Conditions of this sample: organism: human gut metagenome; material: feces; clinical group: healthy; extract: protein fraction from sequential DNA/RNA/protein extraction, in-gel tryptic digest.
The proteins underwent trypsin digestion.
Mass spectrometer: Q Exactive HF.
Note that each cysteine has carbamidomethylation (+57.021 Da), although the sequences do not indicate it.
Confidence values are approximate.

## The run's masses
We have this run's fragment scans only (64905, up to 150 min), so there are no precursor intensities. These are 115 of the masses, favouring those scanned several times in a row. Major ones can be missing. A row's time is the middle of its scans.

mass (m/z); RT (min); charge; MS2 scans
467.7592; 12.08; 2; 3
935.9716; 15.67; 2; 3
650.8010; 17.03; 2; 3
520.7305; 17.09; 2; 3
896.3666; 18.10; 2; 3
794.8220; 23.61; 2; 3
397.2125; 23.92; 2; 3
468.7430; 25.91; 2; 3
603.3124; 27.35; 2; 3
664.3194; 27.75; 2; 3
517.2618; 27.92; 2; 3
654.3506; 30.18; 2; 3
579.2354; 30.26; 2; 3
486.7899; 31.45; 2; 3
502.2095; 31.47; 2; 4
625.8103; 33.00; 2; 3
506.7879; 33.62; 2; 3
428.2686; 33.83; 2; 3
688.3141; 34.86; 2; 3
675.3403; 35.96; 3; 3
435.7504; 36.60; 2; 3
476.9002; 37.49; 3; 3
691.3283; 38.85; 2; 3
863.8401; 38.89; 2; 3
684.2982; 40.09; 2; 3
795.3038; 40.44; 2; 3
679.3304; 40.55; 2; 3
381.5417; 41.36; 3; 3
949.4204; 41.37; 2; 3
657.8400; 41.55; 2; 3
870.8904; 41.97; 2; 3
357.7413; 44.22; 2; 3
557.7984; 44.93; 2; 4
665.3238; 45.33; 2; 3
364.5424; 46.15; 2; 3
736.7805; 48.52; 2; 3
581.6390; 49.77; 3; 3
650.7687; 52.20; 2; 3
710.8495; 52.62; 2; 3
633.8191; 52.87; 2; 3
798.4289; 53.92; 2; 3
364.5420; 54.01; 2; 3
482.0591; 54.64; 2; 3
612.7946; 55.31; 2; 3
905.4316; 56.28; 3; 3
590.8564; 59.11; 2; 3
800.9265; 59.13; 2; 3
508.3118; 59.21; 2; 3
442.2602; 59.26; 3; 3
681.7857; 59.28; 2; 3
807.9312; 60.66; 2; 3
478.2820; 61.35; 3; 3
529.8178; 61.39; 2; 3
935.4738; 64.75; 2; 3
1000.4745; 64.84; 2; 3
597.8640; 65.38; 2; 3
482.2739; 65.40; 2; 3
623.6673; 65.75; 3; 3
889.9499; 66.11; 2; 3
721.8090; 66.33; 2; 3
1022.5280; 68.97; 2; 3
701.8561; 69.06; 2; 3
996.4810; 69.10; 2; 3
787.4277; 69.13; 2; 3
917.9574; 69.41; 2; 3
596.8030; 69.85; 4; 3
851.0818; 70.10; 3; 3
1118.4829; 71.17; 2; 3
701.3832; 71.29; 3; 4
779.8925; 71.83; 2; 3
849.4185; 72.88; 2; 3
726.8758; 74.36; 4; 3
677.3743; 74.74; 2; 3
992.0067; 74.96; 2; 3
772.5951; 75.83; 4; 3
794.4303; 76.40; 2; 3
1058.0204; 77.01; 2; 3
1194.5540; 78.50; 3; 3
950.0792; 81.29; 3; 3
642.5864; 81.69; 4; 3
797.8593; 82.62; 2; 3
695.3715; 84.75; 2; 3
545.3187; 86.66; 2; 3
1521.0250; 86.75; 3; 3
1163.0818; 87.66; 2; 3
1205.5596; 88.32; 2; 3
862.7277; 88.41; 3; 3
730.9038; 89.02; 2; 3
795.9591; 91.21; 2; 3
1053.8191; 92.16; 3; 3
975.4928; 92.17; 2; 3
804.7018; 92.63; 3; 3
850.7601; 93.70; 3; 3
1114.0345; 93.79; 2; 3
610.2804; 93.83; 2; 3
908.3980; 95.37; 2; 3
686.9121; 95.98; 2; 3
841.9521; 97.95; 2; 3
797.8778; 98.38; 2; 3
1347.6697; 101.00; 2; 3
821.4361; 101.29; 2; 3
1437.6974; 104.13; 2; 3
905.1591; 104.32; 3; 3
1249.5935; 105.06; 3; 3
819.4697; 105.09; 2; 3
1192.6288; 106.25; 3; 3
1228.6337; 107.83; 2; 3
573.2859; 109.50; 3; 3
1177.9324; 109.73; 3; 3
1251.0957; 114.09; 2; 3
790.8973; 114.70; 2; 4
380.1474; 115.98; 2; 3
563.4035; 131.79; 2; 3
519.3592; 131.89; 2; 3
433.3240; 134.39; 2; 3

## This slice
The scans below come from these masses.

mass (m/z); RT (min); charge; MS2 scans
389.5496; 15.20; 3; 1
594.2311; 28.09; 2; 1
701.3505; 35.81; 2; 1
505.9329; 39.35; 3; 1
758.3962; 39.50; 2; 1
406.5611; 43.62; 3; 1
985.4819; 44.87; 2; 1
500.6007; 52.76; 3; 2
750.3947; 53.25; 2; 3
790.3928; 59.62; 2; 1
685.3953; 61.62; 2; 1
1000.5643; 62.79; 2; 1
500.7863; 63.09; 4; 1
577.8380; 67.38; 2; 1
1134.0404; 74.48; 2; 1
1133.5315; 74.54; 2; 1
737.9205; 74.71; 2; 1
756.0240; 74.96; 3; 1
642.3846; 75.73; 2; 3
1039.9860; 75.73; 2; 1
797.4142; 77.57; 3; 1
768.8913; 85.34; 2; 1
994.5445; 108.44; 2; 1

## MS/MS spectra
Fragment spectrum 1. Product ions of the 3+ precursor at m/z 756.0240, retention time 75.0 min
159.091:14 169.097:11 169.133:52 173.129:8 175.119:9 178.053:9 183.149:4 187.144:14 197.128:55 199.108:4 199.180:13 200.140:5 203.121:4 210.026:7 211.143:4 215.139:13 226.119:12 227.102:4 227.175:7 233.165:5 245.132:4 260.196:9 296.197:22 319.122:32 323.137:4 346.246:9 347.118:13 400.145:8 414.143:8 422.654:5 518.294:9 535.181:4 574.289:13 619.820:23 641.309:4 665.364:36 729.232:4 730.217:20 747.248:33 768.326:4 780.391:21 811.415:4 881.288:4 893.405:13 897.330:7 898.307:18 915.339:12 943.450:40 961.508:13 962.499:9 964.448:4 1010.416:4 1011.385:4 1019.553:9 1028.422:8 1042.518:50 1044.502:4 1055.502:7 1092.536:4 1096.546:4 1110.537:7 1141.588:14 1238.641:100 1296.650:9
Interpreted peaks: {"y3": 346.246, "y5": 518.294, "y6": 665.364, "y7": 780.391, "y8": 943.450, "y9": 1042.518, "y10": 1141.588, "y11": 1238.641, "y11^2+": 619.820, "b2": 347.118, "b6": 747.248, "b8": 915.339, "b9": 1028.422, "y19-H2O^2+": 1044.502, "b6-H2O": 729.232, "b6-NH3": 730.217, "b8-H2O": 897.330, "b8-NH3": 898.307, "b9-H2O": 1010.416, "b9-NH3": 1011.385, "a2": 319.122, "internal PA": 169.097, "internal PV-CO": 169.133, "internal IP-CO": 183.149, "internal PV": 197.128, "internal AK": 200.140, "internal IP": 211.143, "internal GPA": 226.119, "internal PVV": 296.197, "internal PVVYD": 574.289, "W immonium": 159.091}
Peptide candidates: {"CWNDNGPAIPVVYDFGDAKK": "99%"}

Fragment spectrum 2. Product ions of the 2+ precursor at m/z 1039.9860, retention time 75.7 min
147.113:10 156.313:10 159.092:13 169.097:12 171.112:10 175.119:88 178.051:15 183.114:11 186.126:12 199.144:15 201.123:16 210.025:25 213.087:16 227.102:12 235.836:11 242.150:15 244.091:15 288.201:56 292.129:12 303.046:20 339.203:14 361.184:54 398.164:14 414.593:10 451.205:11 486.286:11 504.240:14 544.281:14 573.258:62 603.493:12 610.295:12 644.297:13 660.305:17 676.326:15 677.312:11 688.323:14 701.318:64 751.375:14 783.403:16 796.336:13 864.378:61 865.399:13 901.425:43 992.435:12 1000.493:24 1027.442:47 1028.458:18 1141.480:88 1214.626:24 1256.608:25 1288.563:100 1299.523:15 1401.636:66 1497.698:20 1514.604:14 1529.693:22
Interpreted peaks: {"y1": 175.119, "y3": 361.184, "y5": 573.258, "y6": 644.297, "y7": 701.318, "y8": 864.378, "y9": 1027.442, "y10": 1141.480, "y11": 1288.563, "y12": 1401.636, "b2": 171.112, "internal AP": 169.097, "internal PD": 213.087, "internal YGA": 292.129}
Peptide candidates: {"LGTDYKLFNYYGAPDADR": "90%"}

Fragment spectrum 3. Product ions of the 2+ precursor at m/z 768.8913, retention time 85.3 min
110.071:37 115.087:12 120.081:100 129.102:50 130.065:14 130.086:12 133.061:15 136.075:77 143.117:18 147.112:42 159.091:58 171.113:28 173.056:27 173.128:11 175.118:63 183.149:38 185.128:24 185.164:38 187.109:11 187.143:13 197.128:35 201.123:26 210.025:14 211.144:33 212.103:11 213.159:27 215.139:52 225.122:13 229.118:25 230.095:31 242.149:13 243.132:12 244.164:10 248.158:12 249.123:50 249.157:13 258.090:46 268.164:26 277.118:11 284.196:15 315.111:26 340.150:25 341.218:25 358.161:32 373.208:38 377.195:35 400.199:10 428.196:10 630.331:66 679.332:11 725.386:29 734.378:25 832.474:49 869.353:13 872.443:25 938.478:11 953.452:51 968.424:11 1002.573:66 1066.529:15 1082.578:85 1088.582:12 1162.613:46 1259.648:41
Interpreted peaks: {"y1": 147.112, "y2": 248.158, "y8": 953.452, "y9": 1066.529, "b2": 243.132, "b3": 358.161, "y1-H2O": 129.102, "y1-NH3": 130.086, "y10-NH3": 1162.613, "b2-H2O": 225.122, "b3-H2O": 340.150, "a2": 215.139, "F immonium": 120.081}
Peptide candidates: {"ELDLITDDNLFTK": "85%", "none of these": "15%"}

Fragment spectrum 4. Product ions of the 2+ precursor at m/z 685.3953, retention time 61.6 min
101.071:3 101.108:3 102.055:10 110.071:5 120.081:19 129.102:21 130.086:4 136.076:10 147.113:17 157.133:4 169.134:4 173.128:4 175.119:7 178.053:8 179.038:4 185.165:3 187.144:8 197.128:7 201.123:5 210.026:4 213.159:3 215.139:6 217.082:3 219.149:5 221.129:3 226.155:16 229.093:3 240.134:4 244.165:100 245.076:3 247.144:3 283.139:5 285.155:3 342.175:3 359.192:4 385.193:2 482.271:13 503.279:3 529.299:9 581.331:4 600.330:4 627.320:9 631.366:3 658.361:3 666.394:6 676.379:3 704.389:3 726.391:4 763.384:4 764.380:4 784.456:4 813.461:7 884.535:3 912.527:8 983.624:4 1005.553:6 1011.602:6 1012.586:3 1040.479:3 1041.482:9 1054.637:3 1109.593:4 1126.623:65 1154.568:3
Interpreted peaks: {"y1": 147.113, "y2": 244.165, "y3": 359.192, "b4": 482.271, "b6": 666.394, "b7": 813.461, "b8": 912.527, "b9": 1011.602, "b10": 1126.623, "y1-H2O": 129.102, "y1-NH3": 130.086, "y2-H2O": 226.155, "b10-NH3": 1109.593, "a8": 884.535, "internal FV-CO": 219.149, "internal FV": 247.144, "K immonium": 101.108, "F immonium": 120.081}
Peptide candidates: {"RIPDAIFVVDPK": "50%", "RLPDAIFVVDPK": "50%"}
These differ only by I and L, which have the same mass.

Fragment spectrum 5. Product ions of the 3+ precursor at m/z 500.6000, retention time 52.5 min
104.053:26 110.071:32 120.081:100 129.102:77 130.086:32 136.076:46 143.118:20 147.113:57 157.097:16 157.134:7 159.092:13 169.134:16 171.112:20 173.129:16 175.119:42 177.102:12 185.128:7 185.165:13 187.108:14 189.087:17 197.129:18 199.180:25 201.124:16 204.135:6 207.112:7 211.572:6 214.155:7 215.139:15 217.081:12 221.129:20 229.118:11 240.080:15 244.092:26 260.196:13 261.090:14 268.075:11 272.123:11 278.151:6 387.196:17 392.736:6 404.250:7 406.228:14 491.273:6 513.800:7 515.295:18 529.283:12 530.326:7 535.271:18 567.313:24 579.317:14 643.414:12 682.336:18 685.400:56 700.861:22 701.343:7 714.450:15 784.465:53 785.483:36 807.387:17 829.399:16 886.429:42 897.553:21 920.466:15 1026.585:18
Interpreted peaks: {"y1": 175.119, "y3": 387.196, "y4": 515.295, "y6": 685.400, "y7": 784.465, "y7^2+": 392.736, "y8": 897.553, "y9": 1026.585, "y9^2+": 513.800, "y10^2+": 579.317, "y13^2+": 700.861, "b2": 157.097, "b3": 272.123, "a2": 129.102, "internal GDA": 244.092, "M immonium": 104.053}
Peptide candidates: {"VGDAMEIVGIKPDR": "99%"}

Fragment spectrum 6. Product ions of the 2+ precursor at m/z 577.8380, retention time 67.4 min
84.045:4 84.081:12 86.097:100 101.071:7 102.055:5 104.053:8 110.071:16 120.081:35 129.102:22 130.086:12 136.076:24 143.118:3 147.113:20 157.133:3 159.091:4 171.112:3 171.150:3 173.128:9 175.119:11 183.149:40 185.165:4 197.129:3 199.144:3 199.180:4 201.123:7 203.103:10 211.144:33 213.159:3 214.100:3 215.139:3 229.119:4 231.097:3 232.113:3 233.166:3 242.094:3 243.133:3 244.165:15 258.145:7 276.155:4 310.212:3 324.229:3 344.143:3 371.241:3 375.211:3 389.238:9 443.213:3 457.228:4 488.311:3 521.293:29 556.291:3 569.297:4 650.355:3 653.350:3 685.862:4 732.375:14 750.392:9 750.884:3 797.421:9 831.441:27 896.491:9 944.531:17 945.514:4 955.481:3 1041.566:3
Interpreted peaks: {"y1": 147.113, "y2": 276.155, "y3": 389.238, "y4": 488.311, "y6": 732.375, "y7": 831.441, "y8": 944.531, "y9": 1041.566, "y9^2+": 521.293, "b2": 211.144, "b3": 324.229, "y1-H2O": 129.102, "y1-NH3": 130.086, "y2-H2O": 258.145, "a2": 183.149, "internal LV-CO": 185.165, "internal EV-CO": 201.123, "internal LV": 213.159, "internal IE-CO": 215.139, "internal EV": 229.119, "internal IE": 243.133, "internal PLV": 310.212, "internal VDE": 344.143, "internal VDEV": 443.213, "internal LVDE": 457.228, "internal PLVDEV": 653.350, "E-H2O immonium": 84.045, "K-NH3 immonium": 84.081, "L/I immonium": 86.097, "E immonium": 102.055}
Peptide candidates: {"LPLVDEVIEK": "99%"}

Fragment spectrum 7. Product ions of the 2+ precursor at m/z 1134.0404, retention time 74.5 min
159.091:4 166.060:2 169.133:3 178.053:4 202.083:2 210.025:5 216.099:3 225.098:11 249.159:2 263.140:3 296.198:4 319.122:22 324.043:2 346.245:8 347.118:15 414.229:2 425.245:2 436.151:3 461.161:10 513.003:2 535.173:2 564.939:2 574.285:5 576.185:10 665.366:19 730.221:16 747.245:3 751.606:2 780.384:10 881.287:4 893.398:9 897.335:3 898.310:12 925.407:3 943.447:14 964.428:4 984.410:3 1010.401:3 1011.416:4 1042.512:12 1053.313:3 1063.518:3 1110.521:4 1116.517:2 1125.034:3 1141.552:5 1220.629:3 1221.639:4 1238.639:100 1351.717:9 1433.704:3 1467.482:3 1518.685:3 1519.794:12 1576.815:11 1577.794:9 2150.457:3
Interpreted peaks: {"y3": 346.245, "y6": 665.366, "y7": 780.384, "y8": 943.447, "y9": 1042.512, "y11": 1238.639, "y12": 1351.717, "y14": 1519.794, "y15": 1576.815, "b2": 347.118, "b3": 461.161, "b4": 576.185, "b6": 747.245, "y11-H2O": 1220.629, "b6-NH3": 730.221, "b8-H2O": 897.335, "b8-NH3": 898.310, "b9-H2O": 1010.401, "a2": 319.122, "prec-NH3^2+": 1125.034, "internal VY": 263.140, "internal PVV": 296.198, "internal PVVYD": 574.285, "W immonium": 159.091, "y11-H2O iso1": 1221.639}
Peptide candidates: {"CWNDNGPAIPVVYDFGDAKK with an M+1 precursor": "99%"}

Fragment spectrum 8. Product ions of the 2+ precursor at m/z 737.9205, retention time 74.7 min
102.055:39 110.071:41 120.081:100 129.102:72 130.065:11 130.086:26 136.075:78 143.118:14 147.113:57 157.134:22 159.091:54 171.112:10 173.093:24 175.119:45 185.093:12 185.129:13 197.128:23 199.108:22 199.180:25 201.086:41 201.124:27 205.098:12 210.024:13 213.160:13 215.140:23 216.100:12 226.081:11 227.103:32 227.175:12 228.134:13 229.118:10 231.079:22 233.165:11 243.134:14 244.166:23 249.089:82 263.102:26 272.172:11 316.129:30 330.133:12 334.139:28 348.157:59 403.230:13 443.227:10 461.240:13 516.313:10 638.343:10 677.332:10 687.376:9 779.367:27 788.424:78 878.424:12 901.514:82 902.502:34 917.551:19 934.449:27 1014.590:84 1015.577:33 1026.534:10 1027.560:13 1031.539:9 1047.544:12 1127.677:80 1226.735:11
Interpreted peaks: {"y1": 175.119, "y6": 687.376, "y7": 788.424, "y8": 901.514, "y9": 1014.590, "y10": 1127.677, "y11": 1226.735, "b2": 249.089, "b3": 348.157, "b4": 461.240, "b8": 902.502, "b2-CH4SO": 185.093, "b2-H2O": 231.079, "b4-H2O": 443.227}
Peptide candidates: {"M[Oxidation]TVLLITNDVLAR": "99%"}

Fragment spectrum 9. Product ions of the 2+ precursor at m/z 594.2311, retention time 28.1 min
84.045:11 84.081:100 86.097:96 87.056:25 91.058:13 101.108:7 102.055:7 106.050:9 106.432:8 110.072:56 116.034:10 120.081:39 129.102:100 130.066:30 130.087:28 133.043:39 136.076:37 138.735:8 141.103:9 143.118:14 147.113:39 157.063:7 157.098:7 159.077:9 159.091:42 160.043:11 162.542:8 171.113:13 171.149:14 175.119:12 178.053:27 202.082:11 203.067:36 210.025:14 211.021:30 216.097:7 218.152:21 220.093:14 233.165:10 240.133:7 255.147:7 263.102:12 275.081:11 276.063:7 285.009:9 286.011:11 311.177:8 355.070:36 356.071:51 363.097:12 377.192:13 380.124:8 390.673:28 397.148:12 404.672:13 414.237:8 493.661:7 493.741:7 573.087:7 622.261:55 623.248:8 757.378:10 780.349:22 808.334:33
Interpreted peaks: {"y1": 106.050, "y2": 220.093, "y3": 380.124, "b2": 203.067, "b4": 397.148, "b7": 622.261, "b8": 808.334, "b8^2+": 404.672, "y2-H2O": 202.082, "y3-NH3": 363.097, "a8": 780.349, "N immonium": 87.056, "H immonium": 110.072, "C(cam) immonium": 133.043, "W immonium": 159.091}
Peptide candidates: {"DSGHGPAWCNS": "99%"}

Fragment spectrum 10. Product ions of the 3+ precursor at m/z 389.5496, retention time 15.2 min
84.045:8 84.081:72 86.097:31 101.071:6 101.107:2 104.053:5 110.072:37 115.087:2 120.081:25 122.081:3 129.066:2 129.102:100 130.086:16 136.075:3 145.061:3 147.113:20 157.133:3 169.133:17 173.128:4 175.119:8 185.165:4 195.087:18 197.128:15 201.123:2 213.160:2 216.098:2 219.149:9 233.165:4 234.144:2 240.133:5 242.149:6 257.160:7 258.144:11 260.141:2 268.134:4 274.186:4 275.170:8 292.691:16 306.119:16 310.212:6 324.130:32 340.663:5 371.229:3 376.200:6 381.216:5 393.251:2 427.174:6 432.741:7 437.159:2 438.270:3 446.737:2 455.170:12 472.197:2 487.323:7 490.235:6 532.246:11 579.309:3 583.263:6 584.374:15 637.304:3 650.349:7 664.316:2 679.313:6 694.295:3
Interpreted peaks: {"y1": 147.113, "y2": 275.170, "y4": 487.323, "y5": 584.374, "y5^2+": 292.691, "b2": 195.087, "b3": 324.130, "b4": 455.170, "b5": 583.263, "b6^2+": 340.663, "b8^2+": 446.737, "y1-H2O": 129.102, "y1-NH3": 130.086, "y2-H2O": 257.160, "y2-NH3": 258.144, "y3-NH3": 371.229, "b3-H2O": 306.119, "b4-H2O": 437.159, "a4": 427.174, "internal PVI": 310.212, "internal PVIQ": 438.270, "E-H2O immonium": 84.045, "K-NH3 immonium": 84.081, "L/I immonium": 86.097, "Q immonium": 101.071, "K immonium": 101.107, "M immonium": 104.053, "H immonium": 110.072}
Peptide candidates: {"HGEMKPVIQK": "99%"}

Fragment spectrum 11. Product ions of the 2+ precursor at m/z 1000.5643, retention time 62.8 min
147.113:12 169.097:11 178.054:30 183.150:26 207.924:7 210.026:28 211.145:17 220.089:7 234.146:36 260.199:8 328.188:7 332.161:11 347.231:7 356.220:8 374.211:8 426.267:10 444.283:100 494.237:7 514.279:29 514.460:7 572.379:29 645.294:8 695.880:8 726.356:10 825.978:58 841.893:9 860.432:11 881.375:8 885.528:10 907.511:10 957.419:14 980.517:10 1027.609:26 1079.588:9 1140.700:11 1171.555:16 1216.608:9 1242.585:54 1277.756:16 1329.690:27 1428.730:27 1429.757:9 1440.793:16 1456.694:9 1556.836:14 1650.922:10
Interpreted peaks: {"y1": 147.113, "y2": 234.146, "y3": 347.231, "y4": 444.283, "y5": 572.379, "y9": 1027.609, "y10": 1140.700, "y11": 1277.756, "y12": 1440.793, "y14^2+": 825.978, "y15^2+": 907.511, "b7": 860.432, "b10": 1216.608, "b11": 1329.690, "b12": 1428.730, "b13": 1556.836, "y4-H2O": 426.267, "b2-H2O": 169.097, "b3-H2O": 332.161, "internal PI-CO": 183.150, "internal PI": 211.145, "internal YPI": 374.211, "internal HIEN": 494.237}
Peptide candidates: {"VSYPIYHIENIVKPISK": "99%"}

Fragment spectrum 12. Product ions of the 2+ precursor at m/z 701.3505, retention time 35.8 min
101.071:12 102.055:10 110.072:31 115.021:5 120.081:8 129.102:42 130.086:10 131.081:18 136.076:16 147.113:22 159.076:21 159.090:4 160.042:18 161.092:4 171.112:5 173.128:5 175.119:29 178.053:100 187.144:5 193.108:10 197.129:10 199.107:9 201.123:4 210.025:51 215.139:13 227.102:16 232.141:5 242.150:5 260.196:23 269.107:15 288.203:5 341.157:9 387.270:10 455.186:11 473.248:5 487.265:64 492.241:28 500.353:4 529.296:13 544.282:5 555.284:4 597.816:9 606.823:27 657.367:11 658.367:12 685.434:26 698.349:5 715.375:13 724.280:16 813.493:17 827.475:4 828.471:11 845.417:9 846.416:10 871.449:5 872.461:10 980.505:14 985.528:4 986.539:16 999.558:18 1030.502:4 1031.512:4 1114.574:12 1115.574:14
Interpreted peaks: {"y1": 175.119, "y2": 288.203, "y3": 387.270, "y4": 500.353, "y6": 685.434, "y7": 813.493, "y9": 999.558, "y10": 1114.574, "b2": 159.076, "a2": 131.081, "Q immonium": 101.071, "E immonium": 102.055, "y10 iso1": 1115.574}
Peptide candidates: {"SAEDGEQGQIVIR": "99%"}

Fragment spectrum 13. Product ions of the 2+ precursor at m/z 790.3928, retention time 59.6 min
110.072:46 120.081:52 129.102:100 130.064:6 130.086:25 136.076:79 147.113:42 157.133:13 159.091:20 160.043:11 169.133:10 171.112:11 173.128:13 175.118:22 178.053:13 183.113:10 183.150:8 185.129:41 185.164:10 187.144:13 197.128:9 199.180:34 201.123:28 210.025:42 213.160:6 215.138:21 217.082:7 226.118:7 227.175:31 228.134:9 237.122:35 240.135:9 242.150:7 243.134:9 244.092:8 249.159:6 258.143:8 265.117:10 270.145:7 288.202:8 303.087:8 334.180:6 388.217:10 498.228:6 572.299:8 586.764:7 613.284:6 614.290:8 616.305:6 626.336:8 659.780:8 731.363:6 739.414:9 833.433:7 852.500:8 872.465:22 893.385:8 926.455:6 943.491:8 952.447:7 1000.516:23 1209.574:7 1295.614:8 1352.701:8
Interpreted peaks: none
Peptide candidates: no peptide assigned

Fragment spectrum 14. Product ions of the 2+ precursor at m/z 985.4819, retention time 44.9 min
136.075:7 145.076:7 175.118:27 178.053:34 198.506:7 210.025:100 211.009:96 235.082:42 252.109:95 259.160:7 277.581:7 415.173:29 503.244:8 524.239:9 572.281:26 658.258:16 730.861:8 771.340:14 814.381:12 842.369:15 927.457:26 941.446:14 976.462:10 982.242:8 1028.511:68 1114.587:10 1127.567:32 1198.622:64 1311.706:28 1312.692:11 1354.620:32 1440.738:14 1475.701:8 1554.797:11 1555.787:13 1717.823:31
Interpreted peaks: {"y1": 175.118, "y5": 572.281, "y7": 814.381, "y8": 927.457, "y9": 1028.511, "y10": 1127.567, "y11": 1198.622, "y12": 1311.706, "y13": 1440.738, "y14": 1554.797, "y15": 1717.823, "b2": 252.109, "b3": 415.173, "b5": 658.258, "b6": 771.340, "b7": 842.369, "b8": 941.446, "b2-NH3": 235.082, "prec-NH3^2+": 976.462, "Y immonium": 136.075}
Peptide candidates: {"NHYNELAVTLNQPANDR with an M+1 precursor": "99%"}

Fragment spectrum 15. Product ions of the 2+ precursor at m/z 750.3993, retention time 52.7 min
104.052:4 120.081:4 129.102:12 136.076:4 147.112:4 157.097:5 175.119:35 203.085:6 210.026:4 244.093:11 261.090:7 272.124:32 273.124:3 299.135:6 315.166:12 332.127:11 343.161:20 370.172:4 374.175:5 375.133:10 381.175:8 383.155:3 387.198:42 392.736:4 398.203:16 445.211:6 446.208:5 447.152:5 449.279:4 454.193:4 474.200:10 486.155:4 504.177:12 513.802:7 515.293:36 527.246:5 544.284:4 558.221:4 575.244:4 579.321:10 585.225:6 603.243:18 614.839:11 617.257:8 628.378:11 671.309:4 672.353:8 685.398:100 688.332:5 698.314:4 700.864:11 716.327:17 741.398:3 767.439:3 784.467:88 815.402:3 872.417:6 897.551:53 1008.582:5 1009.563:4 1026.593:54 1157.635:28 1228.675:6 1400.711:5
Same neutral mass as scan 5, at another charge and at about the same time. Recurring here: scan 5's y6, y7, y7^2+, y8, y9, y9^2+, y10^2+ and y13^2+.
Interpreted peaks: {"y1": 175.119, "y3": 387.198, "y4": 515.293, "y5": 628.378, "y6": 685.398, "y7": 784.467, "y7^2+": 392.736, "y8": 897.551, "y8^2+": 449.279, "y9": 1026.593, "y9^2+": 513.802, "y10": 1157.635, "y10^2+": 579.321, "y11": 1228.675, "y11^2+": 614.839, "y12^2+": 672.353, "y13": 1400.711, "y13^2+": 700.864, "b2": 157.097, "b3": 272.124, "b4": 343.161, "b5": 474.200, "b6": 603.243, "b7": 716.327, "b8": 815.402, "b9": 872.417, "y3-NH3": 370.172, "y7-NH3": 767.439, "y9-H2O": 1008.582, "y9-NH3": 1009.563, "b7-H2O": 698.314, "a2": 129.102, "a4": 315.166, "a5": 446.208, "a7": 688.332, "prec-H2O^2+": 741.398, "internal AM": 203.085, "internal GDA": 244.093, "internal ME": 261.090, "internal AME": 332.127, "internal MEI": 374.175, "internal GDAM": 375.133, "internal AMEI": 445.211, "internal DAME": 447.152, "M immonium": 104.052}
Peptide candidates: {"VGDAMEIVGIKPDR": "99%"}

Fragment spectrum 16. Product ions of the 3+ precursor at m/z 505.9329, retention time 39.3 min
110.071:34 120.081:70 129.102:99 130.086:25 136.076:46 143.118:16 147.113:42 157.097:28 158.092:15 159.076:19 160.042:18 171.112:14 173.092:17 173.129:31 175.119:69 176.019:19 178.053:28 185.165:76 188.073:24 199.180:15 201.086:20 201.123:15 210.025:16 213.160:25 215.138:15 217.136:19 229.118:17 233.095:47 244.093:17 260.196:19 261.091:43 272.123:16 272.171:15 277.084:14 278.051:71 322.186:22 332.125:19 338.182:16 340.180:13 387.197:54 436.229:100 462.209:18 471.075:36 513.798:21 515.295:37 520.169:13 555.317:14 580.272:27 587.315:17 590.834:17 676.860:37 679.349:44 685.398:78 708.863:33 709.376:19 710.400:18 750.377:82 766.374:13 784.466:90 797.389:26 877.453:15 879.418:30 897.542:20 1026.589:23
Compared with scan 15, the neutral mass is about 15.99 Da heavier. Shared peaks include scan 15's y1, y3, y4, y6, y7, y8, y9 and y9^2+. Moved by the same mass, divided by the ion's charge: scan 15's y10^2+ to 587.315, y13^2+ to 708.863.
Interpreted peaks: {"y1": 175.119, "y3": 387.197, "y4": 515.295, "y6": 685.398, "y7": 784.466, "y8": 897.542, "y9": 1026.589, "y9^2+": 513.798, "y10^2+": 587.315, "y13^2+": 708.863, "b2": 157.097, "b3": 272.123, "y1-NH3": 158.092, "y10-CH4SO^2+": 555.317, "y13-CH4SO^2+": 676.860, "a2": 129.102, "internal GDA": 244.093}
Peptide candidates: {"VGDAM[Oxidation]EIVGIKPDR": "99%"}

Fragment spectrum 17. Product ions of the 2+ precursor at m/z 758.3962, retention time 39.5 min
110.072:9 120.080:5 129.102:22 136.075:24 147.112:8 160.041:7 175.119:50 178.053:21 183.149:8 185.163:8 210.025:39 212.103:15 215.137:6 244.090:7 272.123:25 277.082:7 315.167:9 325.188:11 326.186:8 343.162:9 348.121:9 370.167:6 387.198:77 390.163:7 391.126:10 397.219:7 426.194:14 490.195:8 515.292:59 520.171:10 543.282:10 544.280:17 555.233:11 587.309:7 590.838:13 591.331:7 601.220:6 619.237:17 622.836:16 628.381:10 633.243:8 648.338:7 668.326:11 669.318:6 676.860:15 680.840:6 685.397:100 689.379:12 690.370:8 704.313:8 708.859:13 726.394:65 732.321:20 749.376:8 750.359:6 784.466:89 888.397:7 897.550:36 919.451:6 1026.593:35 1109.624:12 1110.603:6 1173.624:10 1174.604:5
The same neutral mass as scan 16, at another charge and at about the same time. The peaks in common include scan 16's y1, y3, y4, y6, y7, y8, y9 and y13^2+.
Interpreted peaks: {"y1": 175.119, "y3": 387.198, "y4": 515.292, "y5": 628.381, "y6": 685.397, "y7": 784.466, "y8": 897.550, "y9": 1026.593, "y10": 1173.624, "y11^2+": 622.836, "y13^2+": 708.859, "b3": 272.123, "b4": 343.162, "b5": 490.195, "b6": 619.237, "b7": 732.321, "y3-NH3": 370.167, "y10-CH4SO": 1109.624, "y11-CH4SO^2+": 590.838, "y13-CH4SO^2+": 676.860, "b5-CH4SO": 426.194, "b7-CH4SO": 668.326, "a2": 129.102, "a4": 315.167, "prec-CH4SO^2+": 726.394, "internal M[Oxidation]E": 277.082, "internal AM[Oxidation]E": 348.121, "internal GDAM[Oxidation]": 391.126}
Peptide candidates: {"VGDAM[Oxidation]EIVGIKPDR": "99%"}

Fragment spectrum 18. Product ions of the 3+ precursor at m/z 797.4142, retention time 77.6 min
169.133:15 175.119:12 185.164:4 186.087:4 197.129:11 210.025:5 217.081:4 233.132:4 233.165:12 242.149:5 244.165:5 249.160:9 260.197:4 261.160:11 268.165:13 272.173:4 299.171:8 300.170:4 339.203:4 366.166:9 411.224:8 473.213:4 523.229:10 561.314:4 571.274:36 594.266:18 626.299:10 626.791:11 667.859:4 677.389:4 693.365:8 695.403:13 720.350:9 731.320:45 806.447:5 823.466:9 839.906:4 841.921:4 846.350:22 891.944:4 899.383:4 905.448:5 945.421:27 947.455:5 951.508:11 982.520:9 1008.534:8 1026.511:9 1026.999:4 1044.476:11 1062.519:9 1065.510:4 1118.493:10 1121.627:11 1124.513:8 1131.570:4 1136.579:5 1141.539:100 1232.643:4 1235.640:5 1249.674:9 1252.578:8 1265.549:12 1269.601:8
Interpreted peaks: {"y1": 175.119, "y4": 523.229, "y5": 594.266, "y6": 731.320, "y6^2+": 366.166, "y7": 846.350, "y8": 945.421, "y8^2+": 473.213, "y9": 1044.476, "y10": 1141.539, "y10^2+": 571.274, "y11": 1269.601, "y13^2+": 720.350, "y18^2+": 1026.511, "b3": 268.165, "b4": 339.203, "b7": 695.403, "b8": 823.466, "b9": 951.508, "b10": 1008.534, "b11": 1121.627, "b11^2+": 561.314, "b12": 1249.674, "y10-NH3": 1124.513, "y11-NH3": 1252.578, "y11-H2O^2+": 626.299, "y11-NH3^2+": 626.791, "y15-NH3^2+": 839.906, "b7-H2O": 677.389, "b8-NH3": 806.447, "b12-NH3": 1232.643, "internal PV-CO": 169.133, "internal QG": 186.087, "internal PV": 197.129, "internal LQ": 242.149, "internal QGL": 299.171, "internal PVVD": 411.224}
Peptide candidates: {"GPIADKLQQGLQPVVDHATCSR": "99%"}

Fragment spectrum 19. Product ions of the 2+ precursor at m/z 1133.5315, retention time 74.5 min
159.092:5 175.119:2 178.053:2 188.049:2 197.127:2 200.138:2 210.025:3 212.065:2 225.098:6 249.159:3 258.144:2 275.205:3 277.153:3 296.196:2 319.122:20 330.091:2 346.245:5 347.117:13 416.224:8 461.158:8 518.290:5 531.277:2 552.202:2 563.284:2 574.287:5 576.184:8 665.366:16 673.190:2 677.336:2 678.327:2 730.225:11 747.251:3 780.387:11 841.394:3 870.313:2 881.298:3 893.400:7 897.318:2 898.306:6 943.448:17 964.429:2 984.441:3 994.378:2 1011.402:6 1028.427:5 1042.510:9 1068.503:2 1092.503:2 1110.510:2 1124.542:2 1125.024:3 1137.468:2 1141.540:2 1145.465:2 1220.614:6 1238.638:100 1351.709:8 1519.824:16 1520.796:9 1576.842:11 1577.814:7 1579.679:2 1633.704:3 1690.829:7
The same neutral mass as scan 1, at another charge and at about the same time. Shared peaks include scan 1's b9, y3, y5, y6, y7, y8, y9 and y11.
Interpreted peaks: {"y2": 275.205, "y3": 346.245, "y5": 518.290, "y6": 665.366, "y7": 780.387, "y8": 943.448, "y9": 1042.510, "y11": 1238.638, "y12": 1351.709, "y14": 1519.824, "y15": 1576.842, "b2": 347.117, "b3": 461.158, "b4": 576.184, "b6": 747.251, "b9": 1028.427, "y11-H2O": 1220.614, "b5-NH3": 673.190, "b6-NH3": 730.225, "b8-H2O": 897.318, "b8-NH3": 898.306, "b9-NH3": 1011.402, "a2": 319.122, "prec-H2O^2+": 1124.542, "prec-NH3^2+": 1125.024, "internal PV": 197.127, "internal AK": 200.138, "internal PVV": 296.196, "internal PVVYD": 574.287, "W immonium": 159.092}
Peptide candidates: {"CWNDNGPAIPVVYDFGDAKK": "99%"}

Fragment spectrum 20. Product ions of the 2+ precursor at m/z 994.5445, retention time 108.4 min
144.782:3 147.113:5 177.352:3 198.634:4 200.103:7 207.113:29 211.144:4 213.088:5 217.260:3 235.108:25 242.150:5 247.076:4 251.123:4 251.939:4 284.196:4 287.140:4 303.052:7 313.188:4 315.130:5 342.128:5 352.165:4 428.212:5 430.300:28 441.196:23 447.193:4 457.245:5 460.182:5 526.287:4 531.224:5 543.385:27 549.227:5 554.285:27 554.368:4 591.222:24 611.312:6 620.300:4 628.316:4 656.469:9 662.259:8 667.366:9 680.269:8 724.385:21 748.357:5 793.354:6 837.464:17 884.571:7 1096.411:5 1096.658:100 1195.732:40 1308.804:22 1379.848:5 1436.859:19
Interpreted peaks: {"y1": 147.113, "y4": 430.300, "y5": 543.385, "y6": 656.469, "y8": 884.571, "y10": 1096.658, "y11": 1195.732, "y12": 1308.804, "y13": 1379.848, "y14": 1436.859, "b2": 235.108, "b7": 680.269, "b8": 793.354, "b6-H2O": 591.222, "b7-H2O": 662.259, "a2": 207.113, "internal AGA": 200.103, "internal PD": 213.088, "internal GAL": 242.150, "internal MD": 247.076, "internal ALV": 284.196, "internal AGAL": 313.188, "internal DAGA": 315.130, "internal PDE": 342.128, "internal VPDE": 441.196, "internal PDEVII": 667.366}
Peptide candidates: {"SFMDAGALVPDEVIIGILK": "99%"}

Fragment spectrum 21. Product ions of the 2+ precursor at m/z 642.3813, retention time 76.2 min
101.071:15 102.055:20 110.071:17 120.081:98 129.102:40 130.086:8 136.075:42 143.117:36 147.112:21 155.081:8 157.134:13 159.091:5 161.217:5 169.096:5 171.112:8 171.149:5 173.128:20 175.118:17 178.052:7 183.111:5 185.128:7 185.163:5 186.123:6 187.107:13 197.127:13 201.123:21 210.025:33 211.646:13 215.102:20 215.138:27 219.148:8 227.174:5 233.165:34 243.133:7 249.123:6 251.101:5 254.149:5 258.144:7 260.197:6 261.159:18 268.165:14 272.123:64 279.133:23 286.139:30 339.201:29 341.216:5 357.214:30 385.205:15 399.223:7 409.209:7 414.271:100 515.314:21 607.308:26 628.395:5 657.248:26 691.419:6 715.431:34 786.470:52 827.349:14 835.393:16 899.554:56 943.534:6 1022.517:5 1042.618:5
Interpreted peaks: {"y1": 147.112, "y2": 260.197, "y4": 414.271, "y5": 515.314, "y6": 628.395, "y7": 715.431, "y8": 786.470, "y9": 899.554, "b2": 215.102, "b3": 272.123, "b4": 385.205, "y1-H2O": 129.102, "y1-NH3": 130.086, "a2": 187.107, "a4": 357.214, "internal PGL": 268.165, "internal DGI": 286.139, "internal DGIL": 399.223}
Peptide candidates: {"VDGILASITPGLK": "99%"}

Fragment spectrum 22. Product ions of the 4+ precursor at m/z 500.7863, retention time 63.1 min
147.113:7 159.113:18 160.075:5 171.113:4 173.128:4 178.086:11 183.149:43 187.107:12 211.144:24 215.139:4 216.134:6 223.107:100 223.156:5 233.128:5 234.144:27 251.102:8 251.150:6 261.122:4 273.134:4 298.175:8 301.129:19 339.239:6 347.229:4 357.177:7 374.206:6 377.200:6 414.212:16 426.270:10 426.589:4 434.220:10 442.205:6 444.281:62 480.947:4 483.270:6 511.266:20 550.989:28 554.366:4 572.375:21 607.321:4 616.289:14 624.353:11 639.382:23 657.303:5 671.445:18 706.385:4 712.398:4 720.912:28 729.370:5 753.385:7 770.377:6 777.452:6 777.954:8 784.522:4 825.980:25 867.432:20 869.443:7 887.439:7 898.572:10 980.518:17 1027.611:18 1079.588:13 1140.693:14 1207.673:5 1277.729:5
Same neutral mass as scan 11, in a different charge state and at about the same time. Shared peaks include that scan's y1, y2, y3, y4, y5, y9, y10 and y14^2+.
Interpreted peaks: {"y1": 147.113, "y2": 234.144, "y3": 347.229, "y4": 444.281, "y5": 572.375, "y6": 671.445, "y7": 784.522, "y8": 898.572, "y9": 1027.611, "y10": 1140.693, "y11^2+": 639.382, "y11^3+": 426.589, "y12^2+": 720.912, "y12^3+": 480.947, "y13^2+": 777.452, "y14^2+": 825.980, "y14^3+": 550.989, "b2": 187.107, "y2-H2O": 216.134, "y4-H2O": 426.270, "y5-H2O": 554.366, "y12-NH3^2+": 712.398, "a2": 159.113, "internal PI-CO": 183.149, "internal PI": 211.144, "internal SY-CO": 223.107, "internal HI-CO": 223.156, "internal YP-CO": 233.128, "internal SY": 251.102, "internal HI": 251.150, "internal YP": 261.122, "internal YH-CO": 273.134, "internal PIS": 298.175, "internal YH": 301.129, "internal KPI": 339.239, "internal IEN": 357.177, "internal YPI": 374.206, "internal IYH": 414.212, "internal PIYH": 511.266, "internal PIYHI": 624.353, "y13^2+ iso1": 777.954}
Peptide candidates: {"VSYPIYHIENIVKPISK": "99%"}

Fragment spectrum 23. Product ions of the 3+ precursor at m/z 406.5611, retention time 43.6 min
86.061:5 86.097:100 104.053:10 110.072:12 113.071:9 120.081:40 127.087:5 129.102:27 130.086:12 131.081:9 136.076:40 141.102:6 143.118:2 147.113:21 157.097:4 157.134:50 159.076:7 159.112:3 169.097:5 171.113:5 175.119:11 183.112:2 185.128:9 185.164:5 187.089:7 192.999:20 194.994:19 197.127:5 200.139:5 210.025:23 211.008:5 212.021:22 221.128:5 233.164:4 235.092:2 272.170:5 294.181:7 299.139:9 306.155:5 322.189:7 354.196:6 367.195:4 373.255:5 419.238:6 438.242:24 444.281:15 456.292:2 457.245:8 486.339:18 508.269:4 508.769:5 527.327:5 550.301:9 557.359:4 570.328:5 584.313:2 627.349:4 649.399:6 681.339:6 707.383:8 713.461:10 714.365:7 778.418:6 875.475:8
Interpreted peaks: {"y1": 147.113, "y2": 294.181, "y3": 457.245, "y4": 570.328, "y5": 707.383, "y5^2+": 354.196, "y6": 778.418, "y7": 875.475, "y7^2+": 438.242, "b2": 185.128, "y1-H2O": 129.102, "y1-NH3": 130.086, "y9-H2O^2+": 508.269, "a2": 157.134, "internal GT-CO": 131.081, "internal PA-CO": 141.102, "internal LG-CO": 143.118, "internal GT": 159.076, "internal PA": 169.097, "internal LG": 171.113, "internal PAH": 306.155, "internal AHI": 322.189, "internal PAHI": 419.238, "L/I immonium": 86.097, "H immonium": 110.072, "F immonium": 120.081, "Y immonium": 136.076, "y9-H2O^2+ iso1": 508.769}
Peptide candidates: {"ALGTPAHIYFK": "99%"}

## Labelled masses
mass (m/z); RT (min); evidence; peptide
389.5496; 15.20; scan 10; HGEMKPVIQK
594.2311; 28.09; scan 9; DSGHGPAWCNS
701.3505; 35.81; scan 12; SAEDGEQGQIVIR
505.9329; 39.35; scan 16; VGDAM[Oxidation]EIVGIKPDR
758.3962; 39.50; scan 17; VGDAM[Oxidation]EIVGIKPDR
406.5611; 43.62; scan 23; ALGTPAHIYFK
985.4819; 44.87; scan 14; NHYNELAVTLNQPANDR with an M+1 precursor
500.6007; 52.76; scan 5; VGDAMEIVGIKPDR
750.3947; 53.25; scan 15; VGDAMEIVGIKPDR
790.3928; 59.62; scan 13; unknown
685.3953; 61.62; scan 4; RIPDAIFVVDPK (I or L uncertain)
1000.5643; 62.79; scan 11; VSYPIYHIENIVKPISK
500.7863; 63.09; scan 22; VSYPIYHIENIVKPISK
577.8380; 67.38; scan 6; LPLVDEVIEK
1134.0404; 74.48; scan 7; CWNDNGPAIPVVYDFGDAKK with an M+1 precursor
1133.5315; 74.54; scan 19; CWNDNGPAIPVVYDFGDAKK
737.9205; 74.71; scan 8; M[Oxidation]TVLLITNDVLAR
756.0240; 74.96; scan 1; CWNDNGPAIPVVYDFGDAKK
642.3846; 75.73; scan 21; VDGILASITPGLK
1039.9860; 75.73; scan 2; LGTDYKLFNYYGAPDADR
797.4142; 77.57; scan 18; GPIADKLQQGLQPVVDHATCSR
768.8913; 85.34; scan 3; ELDLITDDNLFTK
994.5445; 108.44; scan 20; SFMDAGALVPDEVIIGILK